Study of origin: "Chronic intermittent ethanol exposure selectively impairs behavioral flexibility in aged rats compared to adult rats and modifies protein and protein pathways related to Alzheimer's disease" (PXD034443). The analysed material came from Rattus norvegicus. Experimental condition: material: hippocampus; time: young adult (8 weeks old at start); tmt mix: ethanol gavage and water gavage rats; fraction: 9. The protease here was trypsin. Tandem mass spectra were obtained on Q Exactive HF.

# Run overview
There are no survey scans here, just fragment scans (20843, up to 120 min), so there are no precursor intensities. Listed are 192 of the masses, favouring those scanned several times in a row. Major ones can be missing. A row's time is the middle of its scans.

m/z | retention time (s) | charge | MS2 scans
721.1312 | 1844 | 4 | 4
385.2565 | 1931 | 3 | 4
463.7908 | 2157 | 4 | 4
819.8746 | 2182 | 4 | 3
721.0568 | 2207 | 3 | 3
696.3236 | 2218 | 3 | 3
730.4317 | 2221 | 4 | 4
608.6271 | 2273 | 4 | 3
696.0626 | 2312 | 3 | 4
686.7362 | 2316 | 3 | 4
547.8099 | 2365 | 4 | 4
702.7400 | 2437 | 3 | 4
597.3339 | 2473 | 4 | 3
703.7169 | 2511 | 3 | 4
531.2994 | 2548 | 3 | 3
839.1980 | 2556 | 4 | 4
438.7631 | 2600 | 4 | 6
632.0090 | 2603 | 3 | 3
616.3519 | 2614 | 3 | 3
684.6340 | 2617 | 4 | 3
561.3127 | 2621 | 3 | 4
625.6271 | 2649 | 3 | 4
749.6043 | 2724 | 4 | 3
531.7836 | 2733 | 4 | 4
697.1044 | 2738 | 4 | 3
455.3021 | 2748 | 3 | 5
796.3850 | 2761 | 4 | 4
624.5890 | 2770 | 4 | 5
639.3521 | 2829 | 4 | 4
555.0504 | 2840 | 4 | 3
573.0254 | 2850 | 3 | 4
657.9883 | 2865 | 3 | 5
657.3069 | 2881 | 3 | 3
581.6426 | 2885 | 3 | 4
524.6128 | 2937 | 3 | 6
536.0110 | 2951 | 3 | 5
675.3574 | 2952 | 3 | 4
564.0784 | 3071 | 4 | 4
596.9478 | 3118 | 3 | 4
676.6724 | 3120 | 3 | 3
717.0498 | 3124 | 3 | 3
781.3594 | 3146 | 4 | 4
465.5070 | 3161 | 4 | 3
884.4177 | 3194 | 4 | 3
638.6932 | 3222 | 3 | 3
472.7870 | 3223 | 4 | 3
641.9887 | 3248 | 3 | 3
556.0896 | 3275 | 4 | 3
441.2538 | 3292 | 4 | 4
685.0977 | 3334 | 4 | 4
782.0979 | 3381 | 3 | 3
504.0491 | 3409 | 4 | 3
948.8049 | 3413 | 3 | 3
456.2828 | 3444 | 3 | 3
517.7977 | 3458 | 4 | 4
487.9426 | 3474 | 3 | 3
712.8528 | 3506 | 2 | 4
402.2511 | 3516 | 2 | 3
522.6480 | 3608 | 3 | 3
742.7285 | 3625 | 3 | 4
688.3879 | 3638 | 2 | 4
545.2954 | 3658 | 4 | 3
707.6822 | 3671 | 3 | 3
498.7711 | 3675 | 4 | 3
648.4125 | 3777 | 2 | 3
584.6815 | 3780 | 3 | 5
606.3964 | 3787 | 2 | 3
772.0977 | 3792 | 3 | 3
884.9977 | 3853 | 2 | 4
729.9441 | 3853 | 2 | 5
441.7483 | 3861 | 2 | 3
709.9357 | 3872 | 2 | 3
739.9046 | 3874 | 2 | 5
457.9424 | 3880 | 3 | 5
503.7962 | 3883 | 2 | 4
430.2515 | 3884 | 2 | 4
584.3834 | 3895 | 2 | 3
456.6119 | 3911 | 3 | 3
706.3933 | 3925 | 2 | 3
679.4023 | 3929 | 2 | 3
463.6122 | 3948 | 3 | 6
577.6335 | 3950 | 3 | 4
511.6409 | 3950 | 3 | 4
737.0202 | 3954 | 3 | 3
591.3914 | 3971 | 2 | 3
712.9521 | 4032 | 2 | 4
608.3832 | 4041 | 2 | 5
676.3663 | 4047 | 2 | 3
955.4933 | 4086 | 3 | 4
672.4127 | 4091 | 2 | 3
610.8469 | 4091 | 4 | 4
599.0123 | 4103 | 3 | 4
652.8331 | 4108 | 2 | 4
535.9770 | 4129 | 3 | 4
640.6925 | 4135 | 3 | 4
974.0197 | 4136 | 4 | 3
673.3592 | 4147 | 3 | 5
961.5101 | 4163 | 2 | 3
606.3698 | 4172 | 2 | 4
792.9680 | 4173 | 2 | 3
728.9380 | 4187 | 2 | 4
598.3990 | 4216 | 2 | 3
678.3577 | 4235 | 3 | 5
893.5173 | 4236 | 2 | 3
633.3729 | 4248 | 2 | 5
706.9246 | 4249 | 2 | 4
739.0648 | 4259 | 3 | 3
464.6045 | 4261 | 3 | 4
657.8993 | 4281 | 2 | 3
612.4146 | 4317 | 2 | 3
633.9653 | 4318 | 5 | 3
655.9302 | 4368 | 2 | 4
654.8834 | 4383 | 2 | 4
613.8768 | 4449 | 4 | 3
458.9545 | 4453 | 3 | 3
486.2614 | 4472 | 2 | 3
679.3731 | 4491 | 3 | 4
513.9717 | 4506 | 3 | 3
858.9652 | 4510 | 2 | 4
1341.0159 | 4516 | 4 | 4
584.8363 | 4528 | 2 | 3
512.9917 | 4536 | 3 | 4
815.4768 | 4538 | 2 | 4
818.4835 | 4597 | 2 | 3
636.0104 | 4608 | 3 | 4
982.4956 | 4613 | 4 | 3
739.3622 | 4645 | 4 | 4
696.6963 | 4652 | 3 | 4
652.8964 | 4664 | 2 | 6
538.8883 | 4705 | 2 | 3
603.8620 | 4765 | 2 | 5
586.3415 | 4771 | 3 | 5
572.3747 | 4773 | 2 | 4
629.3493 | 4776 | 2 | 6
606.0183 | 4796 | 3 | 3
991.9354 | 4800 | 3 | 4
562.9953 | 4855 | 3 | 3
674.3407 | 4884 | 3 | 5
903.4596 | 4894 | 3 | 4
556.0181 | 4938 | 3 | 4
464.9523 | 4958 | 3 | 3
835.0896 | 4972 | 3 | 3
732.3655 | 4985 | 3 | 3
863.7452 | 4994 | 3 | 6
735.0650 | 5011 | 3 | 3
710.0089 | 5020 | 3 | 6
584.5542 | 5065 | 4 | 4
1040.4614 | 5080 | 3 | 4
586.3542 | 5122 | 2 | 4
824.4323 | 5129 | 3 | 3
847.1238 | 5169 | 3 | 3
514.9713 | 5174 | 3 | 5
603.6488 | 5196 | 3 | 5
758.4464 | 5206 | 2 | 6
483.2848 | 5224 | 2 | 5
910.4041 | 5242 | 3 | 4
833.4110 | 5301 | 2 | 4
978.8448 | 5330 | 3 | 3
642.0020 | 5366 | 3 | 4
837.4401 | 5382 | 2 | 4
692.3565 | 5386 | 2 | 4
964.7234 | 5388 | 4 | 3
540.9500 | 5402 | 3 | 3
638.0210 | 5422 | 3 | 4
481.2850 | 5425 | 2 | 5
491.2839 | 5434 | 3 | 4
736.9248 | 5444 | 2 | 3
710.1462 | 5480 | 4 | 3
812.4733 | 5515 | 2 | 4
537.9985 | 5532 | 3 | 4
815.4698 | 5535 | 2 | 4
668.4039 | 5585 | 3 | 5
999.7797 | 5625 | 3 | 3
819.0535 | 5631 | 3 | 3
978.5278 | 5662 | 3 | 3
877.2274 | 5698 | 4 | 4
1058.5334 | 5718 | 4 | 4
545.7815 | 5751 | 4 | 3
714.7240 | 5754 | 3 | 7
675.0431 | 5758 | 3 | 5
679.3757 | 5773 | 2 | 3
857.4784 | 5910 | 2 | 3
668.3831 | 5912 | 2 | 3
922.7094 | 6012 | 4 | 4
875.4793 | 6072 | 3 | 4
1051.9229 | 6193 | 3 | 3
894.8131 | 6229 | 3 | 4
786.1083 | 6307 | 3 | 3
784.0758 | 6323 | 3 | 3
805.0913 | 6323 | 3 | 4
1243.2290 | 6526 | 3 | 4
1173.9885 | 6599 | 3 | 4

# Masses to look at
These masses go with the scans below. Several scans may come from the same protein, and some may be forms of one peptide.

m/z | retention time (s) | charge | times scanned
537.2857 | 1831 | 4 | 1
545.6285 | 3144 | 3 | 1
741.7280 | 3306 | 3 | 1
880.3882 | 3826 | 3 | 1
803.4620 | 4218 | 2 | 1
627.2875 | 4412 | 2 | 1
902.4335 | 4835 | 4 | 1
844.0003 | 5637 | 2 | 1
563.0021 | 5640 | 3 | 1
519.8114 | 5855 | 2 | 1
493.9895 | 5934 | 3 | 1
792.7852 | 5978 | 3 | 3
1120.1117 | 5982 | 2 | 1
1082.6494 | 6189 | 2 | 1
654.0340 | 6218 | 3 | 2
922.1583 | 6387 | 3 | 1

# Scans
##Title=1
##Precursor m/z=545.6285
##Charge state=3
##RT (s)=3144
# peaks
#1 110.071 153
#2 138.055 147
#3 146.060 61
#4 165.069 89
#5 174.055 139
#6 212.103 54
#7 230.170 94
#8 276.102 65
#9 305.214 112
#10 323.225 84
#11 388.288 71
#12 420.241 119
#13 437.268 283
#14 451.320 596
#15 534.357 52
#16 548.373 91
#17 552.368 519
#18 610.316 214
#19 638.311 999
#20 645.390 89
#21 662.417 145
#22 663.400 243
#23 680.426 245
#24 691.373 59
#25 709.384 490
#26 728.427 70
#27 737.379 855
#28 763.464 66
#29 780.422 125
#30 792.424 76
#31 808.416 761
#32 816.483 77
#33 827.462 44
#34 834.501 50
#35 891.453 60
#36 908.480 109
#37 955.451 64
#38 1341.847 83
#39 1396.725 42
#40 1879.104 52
Assigned peaks:
451.320,y1 +K(+304.21)
552.368,y2 +T
680.426,y3 +Q
827.462,y4 +M(+15.99)
420.241,b1 +(+304.21)-D
638.311,b2 +W(+31.99)
737.379,b3 +V
808.416,b4 +A
955.451,b5 +M(+15.99)
534.357,y2-H2O
662.417,y3-H2O
663.400,y3-NH3
763.464,y4-CH4SO
834.501,y5-CH4SO
891.453,b5-CH4SO
610.316,a2
709.384,a3
780.422,a4
276.102,M(+15.99)Q internal
305.214,cleaved tag
Proposed peptide: (+304.21)-DW(+31.99)VAM(+15.99)QTK(+304.21)
Match confidence: 0.90

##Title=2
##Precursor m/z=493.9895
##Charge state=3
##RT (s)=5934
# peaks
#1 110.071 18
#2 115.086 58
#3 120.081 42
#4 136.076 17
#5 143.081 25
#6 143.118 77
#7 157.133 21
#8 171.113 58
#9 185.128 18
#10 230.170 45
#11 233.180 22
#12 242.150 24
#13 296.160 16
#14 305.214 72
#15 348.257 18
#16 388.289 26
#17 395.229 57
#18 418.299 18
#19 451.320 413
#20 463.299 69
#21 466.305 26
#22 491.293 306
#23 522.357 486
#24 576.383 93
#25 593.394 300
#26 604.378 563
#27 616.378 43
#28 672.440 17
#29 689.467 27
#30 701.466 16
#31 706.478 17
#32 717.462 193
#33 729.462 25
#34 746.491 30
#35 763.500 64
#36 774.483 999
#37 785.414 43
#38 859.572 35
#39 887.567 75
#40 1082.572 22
Assigned peaks:
451.320,y1 +K(+304.21)
522.357,y2 +A
593.394,y3 +A
706.478,y4 +L
763.500,y5 +G
491.293,b1 +(+304.21)-W
604.378,b2 +L
717.462,b3 +L
774.483,b4 +G
887.567,b5 +L
463.299,a1
576.383,a2
689.467,a3
746.491,a4
859.572,a5
115.086,AA-CO internal
143.081,AA internal
143.118,LG-CO internal
157.133,LA-CO internal
171.113,LG internal
185.128,LA internal
242.150,GLA internal
305.214,cleaved tag
Proposed peptide: (+304.21)-WLLGLAAK(+304.21)
Match confidence: 0.99

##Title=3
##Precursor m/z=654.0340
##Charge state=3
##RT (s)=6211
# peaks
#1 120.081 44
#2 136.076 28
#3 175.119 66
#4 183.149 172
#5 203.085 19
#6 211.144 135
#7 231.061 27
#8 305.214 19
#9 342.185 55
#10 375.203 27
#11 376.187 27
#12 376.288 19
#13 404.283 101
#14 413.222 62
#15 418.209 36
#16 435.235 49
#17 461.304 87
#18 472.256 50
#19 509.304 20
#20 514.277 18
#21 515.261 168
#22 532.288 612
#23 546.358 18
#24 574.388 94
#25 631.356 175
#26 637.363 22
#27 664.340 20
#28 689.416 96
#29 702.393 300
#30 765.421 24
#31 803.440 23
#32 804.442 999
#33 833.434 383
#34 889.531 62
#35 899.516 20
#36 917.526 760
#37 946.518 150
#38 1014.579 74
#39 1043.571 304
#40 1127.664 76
Assigned peaks:
175.119,y1 +R
435.235,y3 +PY
532.288,y4 +P
631.356,y5 +V
702.393,y6 +A
833.434,y7 +M
946.518,y8 +L
1043.571,y9 +P
404.283,b1 +(+304.21)-V
461.304,b2 +G
574.388,b3 +L
689.416,b4 +D
804.442,b5 +D
917.526,b6 +L
1014.579,b7 +P
1127.664,b8 +L
418.209,y3-NH3
514.277,y4-H2O
515.261,y4-NH3
899.516,b6-H2O
376.288,a1
889.531,a6
183.149,LP-CO internal
203.085,MA internal
211.144,LP internal
231.061,DD internal
342.185,PLM internal
413.222,PLMA internal
136.076,immonium Y
305.214,cleaved tag
Proposed peptide: (+304.21)-VGLDDLPLMAVPPYR
Match confidence: 0.99

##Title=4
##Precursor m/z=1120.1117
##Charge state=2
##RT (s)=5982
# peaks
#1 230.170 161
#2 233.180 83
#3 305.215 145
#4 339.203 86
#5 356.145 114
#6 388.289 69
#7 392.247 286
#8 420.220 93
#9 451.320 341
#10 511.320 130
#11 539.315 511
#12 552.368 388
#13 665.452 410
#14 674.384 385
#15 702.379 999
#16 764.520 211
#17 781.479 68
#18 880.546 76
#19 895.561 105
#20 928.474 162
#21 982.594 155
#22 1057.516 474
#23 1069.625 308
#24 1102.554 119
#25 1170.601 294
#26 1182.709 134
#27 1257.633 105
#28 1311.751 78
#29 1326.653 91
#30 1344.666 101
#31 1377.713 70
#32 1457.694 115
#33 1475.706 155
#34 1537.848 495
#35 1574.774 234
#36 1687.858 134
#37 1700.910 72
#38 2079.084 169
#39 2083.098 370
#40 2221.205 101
Assigned peaks:
451.320,y1 +K(+304.21)
552.368,y2 +T
665.452,y3 +L
764.520,y4 +V
895.561,y5 +M
982.594,y6 +S
1069.625,y7 +S
1182.709,y8 +I
1311.751,y9 +E
1537.848,y11 +PE
1700.910,y12 +Y
392.247,b1 +(+304.21)-S
539.315,b2 +F
702.379,b3 +Y
928.474,b5 +PE
1057.516,b6 +E
1170.601,b7 +I
1257.633,b8 +S
1344.666,b9 +S
1475.706,b10 +M
1574.774,b11 +V
1687.858,b12 +L
1326.653,b9-H2O
1457.694,b10-H2O
511.320,a2
674.384,a3
356.145,PEE internal
305.215,cleaved tag
Proposed peptide: (+304.21)-SFYPEEISSMVLTK(+304.21)
Match confidence: 0.99

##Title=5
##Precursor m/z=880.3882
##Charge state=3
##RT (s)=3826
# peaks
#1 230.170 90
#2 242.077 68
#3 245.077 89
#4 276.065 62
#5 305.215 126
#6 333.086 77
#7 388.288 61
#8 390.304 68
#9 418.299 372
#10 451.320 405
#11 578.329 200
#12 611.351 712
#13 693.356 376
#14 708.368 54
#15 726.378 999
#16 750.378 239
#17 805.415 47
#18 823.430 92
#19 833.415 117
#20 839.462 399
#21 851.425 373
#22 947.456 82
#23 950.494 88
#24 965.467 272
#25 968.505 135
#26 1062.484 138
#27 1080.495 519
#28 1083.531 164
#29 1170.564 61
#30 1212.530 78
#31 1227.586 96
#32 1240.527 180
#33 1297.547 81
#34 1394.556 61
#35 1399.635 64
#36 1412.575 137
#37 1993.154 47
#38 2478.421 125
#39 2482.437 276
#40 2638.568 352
Assigned peaks:
451.320,y1 +K(+304.21)
611.351,y2 +C(+57.02)
726.378,y3 +D
839.462,y4 +L
968.505,y5 +E
1083.531,y6 +D
1170.564,y7 +S
1227.586,y8 +G
1399.635,y10 +GD
418.299,b1 +(+304.21)-L
578.329,b2 +C(+57.02)
693.356,b3 +D
750.378,b4 +G
851.425,b5 +T
965.467,b6 +N
1080.495,b7 +D
1240.527,b8 +C(+57.02)
1297.547,b9 +G
1412.575,b10 +D
708.368,y3-H2O
950.494,y5-H2O
833.415,b5-H2O
947.456,b6-H2O
1062.484,b7-H2O
1394.556,b10-H2O
390.304,a1
823.430,a5
1212.530,a8
245.077,DE internal
276.065,C(+57.02)D internal
333.086,C(+57.02)DG internal
305.215,cleaved tag
Proposed peptide: (+304.21)-LC(+57.02)DGTNDC(+57.02)GDGSDELDC(+57.02)K(+304.21)
Match confidence: 0.99

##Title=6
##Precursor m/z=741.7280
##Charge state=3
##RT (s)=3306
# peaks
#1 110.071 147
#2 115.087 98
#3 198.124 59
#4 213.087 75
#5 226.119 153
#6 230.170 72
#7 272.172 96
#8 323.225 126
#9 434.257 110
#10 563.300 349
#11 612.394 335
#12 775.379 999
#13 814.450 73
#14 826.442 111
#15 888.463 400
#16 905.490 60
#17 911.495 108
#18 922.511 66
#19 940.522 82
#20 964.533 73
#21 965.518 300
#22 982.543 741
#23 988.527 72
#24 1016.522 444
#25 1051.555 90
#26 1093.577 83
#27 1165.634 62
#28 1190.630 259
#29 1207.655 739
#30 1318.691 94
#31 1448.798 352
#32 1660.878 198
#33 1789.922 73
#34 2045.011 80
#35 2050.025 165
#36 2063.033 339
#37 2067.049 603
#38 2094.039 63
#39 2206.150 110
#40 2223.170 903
Assigned peaks:
272.172,y2 +PR
612.394,y5 +ALR
814.450,y7 +SD
982.543,y9 +PA
1207.655,y11 +PQ
1448.798,y13 +LQ
1660.878,y15 +PD
1789.922,y16 +E
434.257,b1 +(+304.21)-E
563.300,b2 +E
775.379,b4 +PD
888.463,b5 +L
1016.522,b6 +Q
964.533,y9-H2O
965.518,y9-NH3
1093.577,y10-NH3
1190.630,y11-NH3
1318.691,y12-NH3
988.527,a6
2223.170,prec
198.124,QP-CO internal
213.087,PD internal
226.119,QP internal
Proposed peptide: (+304.21)-EEPDLQPQPASDALRPR
Match confidence: 0.99

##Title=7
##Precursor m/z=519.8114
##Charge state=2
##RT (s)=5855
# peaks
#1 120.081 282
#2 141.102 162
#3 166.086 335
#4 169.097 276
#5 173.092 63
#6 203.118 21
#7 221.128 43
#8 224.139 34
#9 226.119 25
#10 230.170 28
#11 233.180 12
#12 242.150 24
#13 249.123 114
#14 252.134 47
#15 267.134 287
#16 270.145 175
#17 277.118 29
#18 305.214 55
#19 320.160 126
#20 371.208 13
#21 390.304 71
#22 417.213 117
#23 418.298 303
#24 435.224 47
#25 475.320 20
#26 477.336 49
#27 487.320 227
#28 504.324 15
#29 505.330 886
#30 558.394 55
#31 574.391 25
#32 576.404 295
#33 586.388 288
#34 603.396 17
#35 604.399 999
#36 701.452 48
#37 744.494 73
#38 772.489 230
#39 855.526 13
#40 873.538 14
Assigned peaks:
166.086,y1 +F
267.134,y2 +T
435.224,y4 +PA
418.298,b1 +(+304.21)-L
505.330,b2 +S
604.399,b3 +V
701.452,b4 +P
772.489,b5 +A
873.538,b6 +T
249.123,y2-H2O
320.160,y3-H2O
417.213,y4-H2O
487.320,b2-H2O
586.388,b3-H2O
855.526,b6-H2O
390.304,a1
477.336,a2
576.404,a3
744.494,a5
141.102,PA-CO internal
169.097,PA internal
173.092,AT internal
252.134,PAT-H2O internal
270.145,PAT internal
120.081,immonium F
305.214,cleaved tag
Proposed peptide: (+304.21)-LSVPATF
Match confidence: 0.99

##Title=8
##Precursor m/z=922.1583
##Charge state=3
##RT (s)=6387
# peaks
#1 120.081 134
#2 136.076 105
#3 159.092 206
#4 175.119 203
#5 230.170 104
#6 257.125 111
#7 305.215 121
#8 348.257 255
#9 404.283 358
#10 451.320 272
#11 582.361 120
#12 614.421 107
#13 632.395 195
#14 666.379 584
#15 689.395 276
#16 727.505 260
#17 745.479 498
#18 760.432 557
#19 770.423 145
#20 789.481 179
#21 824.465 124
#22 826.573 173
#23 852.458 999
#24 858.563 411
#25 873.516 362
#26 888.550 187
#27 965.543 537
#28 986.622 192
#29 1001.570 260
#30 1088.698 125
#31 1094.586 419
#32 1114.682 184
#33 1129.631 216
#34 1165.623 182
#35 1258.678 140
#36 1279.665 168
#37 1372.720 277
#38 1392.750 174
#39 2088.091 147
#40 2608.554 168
Assigned peaks:
175.119,y1 +R
689.395,y6
760.432,y7 +A
873.516,y8 +I
1001.570,y9 +Q
1129.631,y10 +Q
1258.678,y11 +E
1372.720,y12 +N
404.283,b1 +(+304.21)-V
666.379,b3 +FD
852.458,b4 +W
965.543,b5 +I
1094.586,b6 +E
1165.623,b7 +A
1279.665,b8 +N
1392.750,b9 +L
824.465,a4
257.125,QQ internal
120.081,immonium F
159.092,immonium W
305.215,cleaved tag
Proposed peptide: (+304.21)-VFDWIEANLNEQQIASNTLVR
Match confidence: 0.99

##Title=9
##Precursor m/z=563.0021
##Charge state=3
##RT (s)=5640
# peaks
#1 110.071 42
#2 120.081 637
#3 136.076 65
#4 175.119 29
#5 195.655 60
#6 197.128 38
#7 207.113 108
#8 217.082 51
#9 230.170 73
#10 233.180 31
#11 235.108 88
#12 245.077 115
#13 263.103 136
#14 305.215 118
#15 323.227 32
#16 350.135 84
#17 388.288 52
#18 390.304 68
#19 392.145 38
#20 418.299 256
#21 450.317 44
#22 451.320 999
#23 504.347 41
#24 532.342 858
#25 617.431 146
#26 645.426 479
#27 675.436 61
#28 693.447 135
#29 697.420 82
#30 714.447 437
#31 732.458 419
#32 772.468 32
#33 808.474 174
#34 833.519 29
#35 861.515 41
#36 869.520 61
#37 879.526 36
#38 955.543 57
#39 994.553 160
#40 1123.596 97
Assigned peaks:
451.320,y1 +K(+304.21)
693.447,y3 +EL
808.474,y4 +D
955.543,y5 +F
418.299,b1 +(+304.21)-I
532.342,b2 +N
645.426,b3 +I
732.458,b4 +S
879.526,b5 +F
994.553,b6 +D
1123.596,b7 +E
675.436,y3-H2O
714.447,b4-H2O
861.515,b5-H2O
390.304,a1
504.347,a2
617.431,a3
207.113,SF-CO internal
217.082,DE-CO internal
235.108,SF internal
245.077,DE internal
263.103,FD internal
350.135,SFD internal
392.145,FDE internal
120.081,immonium F
305.215,cleaved tag
Proposed peptide: (+304.21)-INISFDELK(+304.21)
Match confidence: 0.99

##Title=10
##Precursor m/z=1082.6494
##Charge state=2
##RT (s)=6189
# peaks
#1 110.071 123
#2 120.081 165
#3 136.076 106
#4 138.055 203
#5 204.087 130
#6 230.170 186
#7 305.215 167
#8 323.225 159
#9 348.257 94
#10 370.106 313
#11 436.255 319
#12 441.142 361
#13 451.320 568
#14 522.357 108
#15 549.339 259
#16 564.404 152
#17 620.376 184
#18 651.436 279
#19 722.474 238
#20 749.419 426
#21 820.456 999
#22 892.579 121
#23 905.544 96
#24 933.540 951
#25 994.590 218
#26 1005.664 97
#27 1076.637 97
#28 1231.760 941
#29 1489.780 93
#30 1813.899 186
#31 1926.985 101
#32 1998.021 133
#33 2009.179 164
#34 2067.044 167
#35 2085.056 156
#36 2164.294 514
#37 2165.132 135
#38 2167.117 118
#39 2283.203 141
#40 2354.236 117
Assigned peaks:
451.320,y1 +K(+304.21)
564.404,y2 +I
651.436,y3 +S
722.474,y4 +A
892.579,y5 +K(+42.01)
1005.664,y6 +L
1231.760,y8 +PE
436.255,b1 +(+304.21)-M
549.339,b2 +I
620.376,b3 +A
749.419,b4 +E
820.456,b5 +A
933.540,b6 +I
905.544,a6
2164.294,prec
305.215,cleaved tag
Proposed peptide: (+304.21)-MIAEAIPELK(+42.01)ASIK(+304.21)
Match confidence: 0.90

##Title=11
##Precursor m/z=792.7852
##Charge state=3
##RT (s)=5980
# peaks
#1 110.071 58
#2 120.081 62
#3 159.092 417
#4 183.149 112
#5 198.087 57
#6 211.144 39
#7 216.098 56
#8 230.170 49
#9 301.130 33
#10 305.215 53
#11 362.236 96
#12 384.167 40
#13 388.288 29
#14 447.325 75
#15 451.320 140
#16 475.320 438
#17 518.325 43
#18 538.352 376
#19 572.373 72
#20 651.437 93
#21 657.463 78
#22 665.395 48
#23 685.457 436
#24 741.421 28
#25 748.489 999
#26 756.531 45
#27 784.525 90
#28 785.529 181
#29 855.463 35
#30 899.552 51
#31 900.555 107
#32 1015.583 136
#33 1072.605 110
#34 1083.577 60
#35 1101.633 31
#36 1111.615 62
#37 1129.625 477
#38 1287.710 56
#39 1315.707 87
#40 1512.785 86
Assigned peaks:
451.320,y1 +K(+304.21)
538.352,y2 +S
651.437,y3 +I
748.489,y4 +P
362.236,b1 +(+304.21)-G
475.320,b2 +L
572.373,b3 +P
685.457,b4 +L
784.525,b5 +V
899.552,b6 +D
447.325,a2
657.463,a4
756.531,a5
183.149,LP-CO internal
198.087,NT-H2O internal
211.144,LP internal
216.098,NT internal
301.130,WN internal
159.092,immonium W
305.215,cleaved tag
Proposed peptide: (+304.21)-GLPLVDDGGWNTVPISK(+304.21)
Match confidence: 0.99

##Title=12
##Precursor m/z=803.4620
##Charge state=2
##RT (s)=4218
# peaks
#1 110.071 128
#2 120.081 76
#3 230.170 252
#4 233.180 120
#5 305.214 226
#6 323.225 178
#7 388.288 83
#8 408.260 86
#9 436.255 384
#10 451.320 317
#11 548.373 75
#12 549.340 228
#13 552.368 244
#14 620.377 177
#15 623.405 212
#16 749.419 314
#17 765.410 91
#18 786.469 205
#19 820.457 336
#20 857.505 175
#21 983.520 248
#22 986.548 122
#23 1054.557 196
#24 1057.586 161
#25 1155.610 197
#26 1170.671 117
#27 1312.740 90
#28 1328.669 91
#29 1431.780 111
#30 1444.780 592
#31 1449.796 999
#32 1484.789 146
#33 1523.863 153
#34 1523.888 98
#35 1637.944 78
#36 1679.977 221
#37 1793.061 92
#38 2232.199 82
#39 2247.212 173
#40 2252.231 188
Assigned peaks:
451.320,y1 +K(+304.21)
552.368,y2 +T
623.405,y3 +A
786.469,y4 +Y
857.505,y5 +A
986.548,y6 +E
1057.586,y7 +A
1170.671,y8 +I
436.255,b1 +(+304.21)-M
549.340,b2 +I
620.377,b3 +A
749.419,b4 +E
820.457,b5 +A
983.520,b6 +Y
1054.557,b7 +A
1155.610,b8 +T
408.260,a1
305.214,cleaved tag
Proposed peptide: (+304.21)-MIAEAYATK(+304.21)
Match confidence: 0.99

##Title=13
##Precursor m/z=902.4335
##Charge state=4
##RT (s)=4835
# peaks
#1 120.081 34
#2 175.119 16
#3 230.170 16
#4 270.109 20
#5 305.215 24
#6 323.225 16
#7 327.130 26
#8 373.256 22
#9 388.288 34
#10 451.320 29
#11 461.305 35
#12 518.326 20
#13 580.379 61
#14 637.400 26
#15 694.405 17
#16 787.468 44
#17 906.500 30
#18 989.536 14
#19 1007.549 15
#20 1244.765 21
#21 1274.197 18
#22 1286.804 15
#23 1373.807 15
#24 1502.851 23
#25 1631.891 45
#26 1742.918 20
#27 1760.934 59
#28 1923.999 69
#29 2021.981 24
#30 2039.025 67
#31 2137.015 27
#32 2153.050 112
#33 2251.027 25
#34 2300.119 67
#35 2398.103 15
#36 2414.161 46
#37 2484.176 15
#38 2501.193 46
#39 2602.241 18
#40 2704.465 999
Assigned peaks: none made
Proposed peptide: no reliable match

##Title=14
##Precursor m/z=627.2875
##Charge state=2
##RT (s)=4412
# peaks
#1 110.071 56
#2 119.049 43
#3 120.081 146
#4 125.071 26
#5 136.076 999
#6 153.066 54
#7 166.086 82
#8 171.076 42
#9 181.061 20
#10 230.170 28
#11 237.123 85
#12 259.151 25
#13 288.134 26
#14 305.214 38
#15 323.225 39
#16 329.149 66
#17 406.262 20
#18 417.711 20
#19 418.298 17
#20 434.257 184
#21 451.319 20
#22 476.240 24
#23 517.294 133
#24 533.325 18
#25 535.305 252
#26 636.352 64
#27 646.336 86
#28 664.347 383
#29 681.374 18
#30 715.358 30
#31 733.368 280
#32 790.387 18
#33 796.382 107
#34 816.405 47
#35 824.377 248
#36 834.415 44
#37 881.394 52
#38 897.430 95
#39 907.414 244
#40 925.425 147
Assigned peaks:
166.086,y1 +F
329.149,y2 +Y
434.257,b1 +(+304.21)-E
535.305,b2 +T
664.347,b3 +E
824.377,b4 +C(+57.02)
925.425,b5 +T
517.294,b2-H2O
646.336,b3-H2O
907.414,b5-H2O
406.262,a1
636.352,a3
796.382,a4
897.430,a5
120.081,immonium F
136.076,immonium Y
305.214,cleaved tag
Proposed peptide: (+304.21)-ETEC(+57.02)TYF
Match confidence: 0.99

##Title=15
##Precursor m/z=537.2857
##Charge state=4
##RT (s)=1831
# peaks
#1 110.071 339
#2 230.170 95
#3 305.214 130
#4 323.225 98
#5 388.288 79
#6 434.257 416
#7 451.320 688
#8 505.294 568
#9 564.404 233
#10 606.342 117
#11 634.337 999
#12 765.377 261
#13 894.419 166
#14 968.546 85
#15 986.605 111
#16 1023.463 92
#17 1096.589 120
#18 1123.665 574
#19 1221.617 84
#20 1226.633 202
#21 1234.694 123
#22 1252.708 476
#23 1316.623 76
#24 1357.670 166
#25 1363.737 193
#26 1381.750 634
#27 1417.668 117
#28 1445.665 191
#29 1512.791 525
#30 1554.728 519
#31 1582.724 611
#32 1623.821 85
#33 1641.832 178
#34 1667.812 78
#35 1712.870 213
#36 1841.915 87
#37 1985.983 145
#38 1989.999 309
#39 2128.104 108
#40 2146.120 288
Assigned peaks:
451.320,y1 +K(+304.21)
564.404,y2 +I
986.605,y5 +REH
1123.665,y6 +H
1252.708,y7 +E
1381.750,y8 +E
1512.791,y9 +M
1641.832,y10 +E
1712.870,y11 +A
434.257,b1 +(+304.21)-E
505.294,b2 +A
634.337,b3 +E
765.377,b4 +M
894.419,b5 +E
1023.463,b6 +E
1316.623,b8 +HR
1445.665,b9 +E
1582.724,b10 +H
1234.694,y7-H2O
1363.737,y8-H2O
1623.821,y10-H2O
606.342,a3
1417.668,a9
1554.728,a10
2146.120,prec
110.071,immonium H
305.214,cleaved tag
Proposed peptide: (+304.21)-EAEMEEHREHIK(+304.21)
Match confidence: 0.99

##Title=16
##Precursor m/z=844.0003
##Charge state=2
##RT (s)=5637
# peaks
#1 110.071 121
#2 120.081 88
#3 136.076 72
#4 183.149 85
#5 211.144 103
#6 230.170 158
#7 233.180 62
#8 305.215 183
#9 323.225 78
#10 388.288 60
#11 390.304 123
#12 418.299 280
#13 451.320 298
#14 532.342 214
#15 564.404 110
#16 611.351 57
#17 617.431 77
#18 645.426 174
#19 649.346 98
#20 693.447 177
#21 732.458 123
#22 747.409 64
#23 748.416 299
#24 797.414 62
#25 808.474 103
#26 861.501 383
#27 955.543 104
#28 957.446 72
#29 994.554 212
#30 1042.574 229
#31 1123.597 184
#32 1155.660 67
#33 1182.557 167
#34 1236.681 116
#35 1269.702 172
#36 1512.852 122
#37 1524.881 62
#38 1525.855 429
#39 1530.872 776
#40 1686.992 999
Same neutral mass as scan 9, at another charge and at about the same time. The peaks in common include scan 9's b3, b4, b6, b7, y1, y3, y4 and y5.
Assigned peaks:
451.320,y1 +K(+304.21)
564.404,y2 +L
693.447,y3 +E
808.474,y4 +D
955.543,y5 +F
1042.574,y6 +S
1155.660,y7 +I
1269.702,y8 +N
418.299,b1 +(+304.21)-I
532.342,b2 +N
645.426,b3 +I
732.458,b4 +S
994.554,b6 +FD
1123.597,b7 +E
1236.681,b8 +L
390.304,a1
617.431,a3
1686.992,prec
120.081,immonium F
305.215,cleaved tag
Proposed peptide: (+304.21)-INISFDELK(+304.21)
Match confidence: 0.99

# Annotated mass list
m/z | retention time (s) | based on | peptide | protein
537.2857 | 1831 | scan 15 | (+304.21)-EAEMEEHREHIK(+304.21) | Eif4g1
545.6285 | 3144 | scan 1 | (+304.21)-DW(+31.99)VAM(+15.99)QTK(+304.21) | Cox4i1
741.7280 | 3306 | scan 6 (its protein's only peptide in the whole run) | (+304.21)-EEPDLQPQPASDALRPR | Speg (rests on one peptide)
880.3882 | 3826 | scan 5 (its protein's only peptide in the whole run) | (+304.21)-LC(+57.02)DGTNDC(+57.02)GDGSDELDC(+57.02)K(+304.21) | Lrp1b (rests on one peptide)
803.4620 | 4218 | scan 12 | (+304.21)-MIAEAYATK(+304.21) | Ttc7b
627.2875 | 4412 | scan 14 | (+304.21)-ETEC(+57.02)TYF | Mdh2
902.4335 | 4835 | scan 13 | no label | -
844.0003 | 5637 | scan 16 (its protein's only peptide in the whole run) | (+304.21)-INISFDELK(+304.21) | Alg11 (rests on one peptide)
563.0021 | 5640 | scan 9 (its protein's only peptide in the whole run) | (+304.21)-INISFDELK(+304.21) | Alg11 (rests on one peptide)
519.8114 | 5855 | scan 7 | (+304.21)-LSVPATF | Usp9x
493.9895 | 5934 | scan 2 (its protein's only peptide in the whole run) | (+304.21)-WLLGLAAK(+304.21) | Zswim8 (rests on one peptide)
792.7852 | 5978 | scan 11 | (+304.21)-GLPLVDDGGWNTVPISK(+304.21) | Eif4g1
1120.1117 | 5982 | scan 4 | (+304.21)-SFYPEEISSMVLTK(+304.21) | Hspa1b
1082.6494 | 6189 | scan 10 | (+304.21)-MIAEAIPELK(+42.01)ASIK(+304.21) | Mdh2
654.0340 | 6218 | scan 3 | (+304.21)-VGLDDLPLMAVPPYR | Ttc7b
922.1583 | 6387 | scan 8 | (+304.21)-VFDWIEANLNEQQIASNTLVR | Eif4g1

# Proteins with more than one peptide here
- Scans 3 and 12: 2 peptides of Tetratricopeptide repeat protein 7B (Ttc7b, A0A8I6A7F1). These scans cover residues 123-137 and 140-148 of its 914 residues.
- Scans 8, 11 and 15: 3 peptides of Eukaryotic translation initiation factor 4 gamma 1 (Eif4g1, D3ZU13). These scans cover residues 1011-1022, 1046-1062 and 1459-1479 of its 1599 residues.
- Scans 10 and 14: 2 peptides of Malate dehydrogenase, mitochondrial (Mdh2, P04636). These scans cover residues 282-288 and 315-328 of its 338 residues.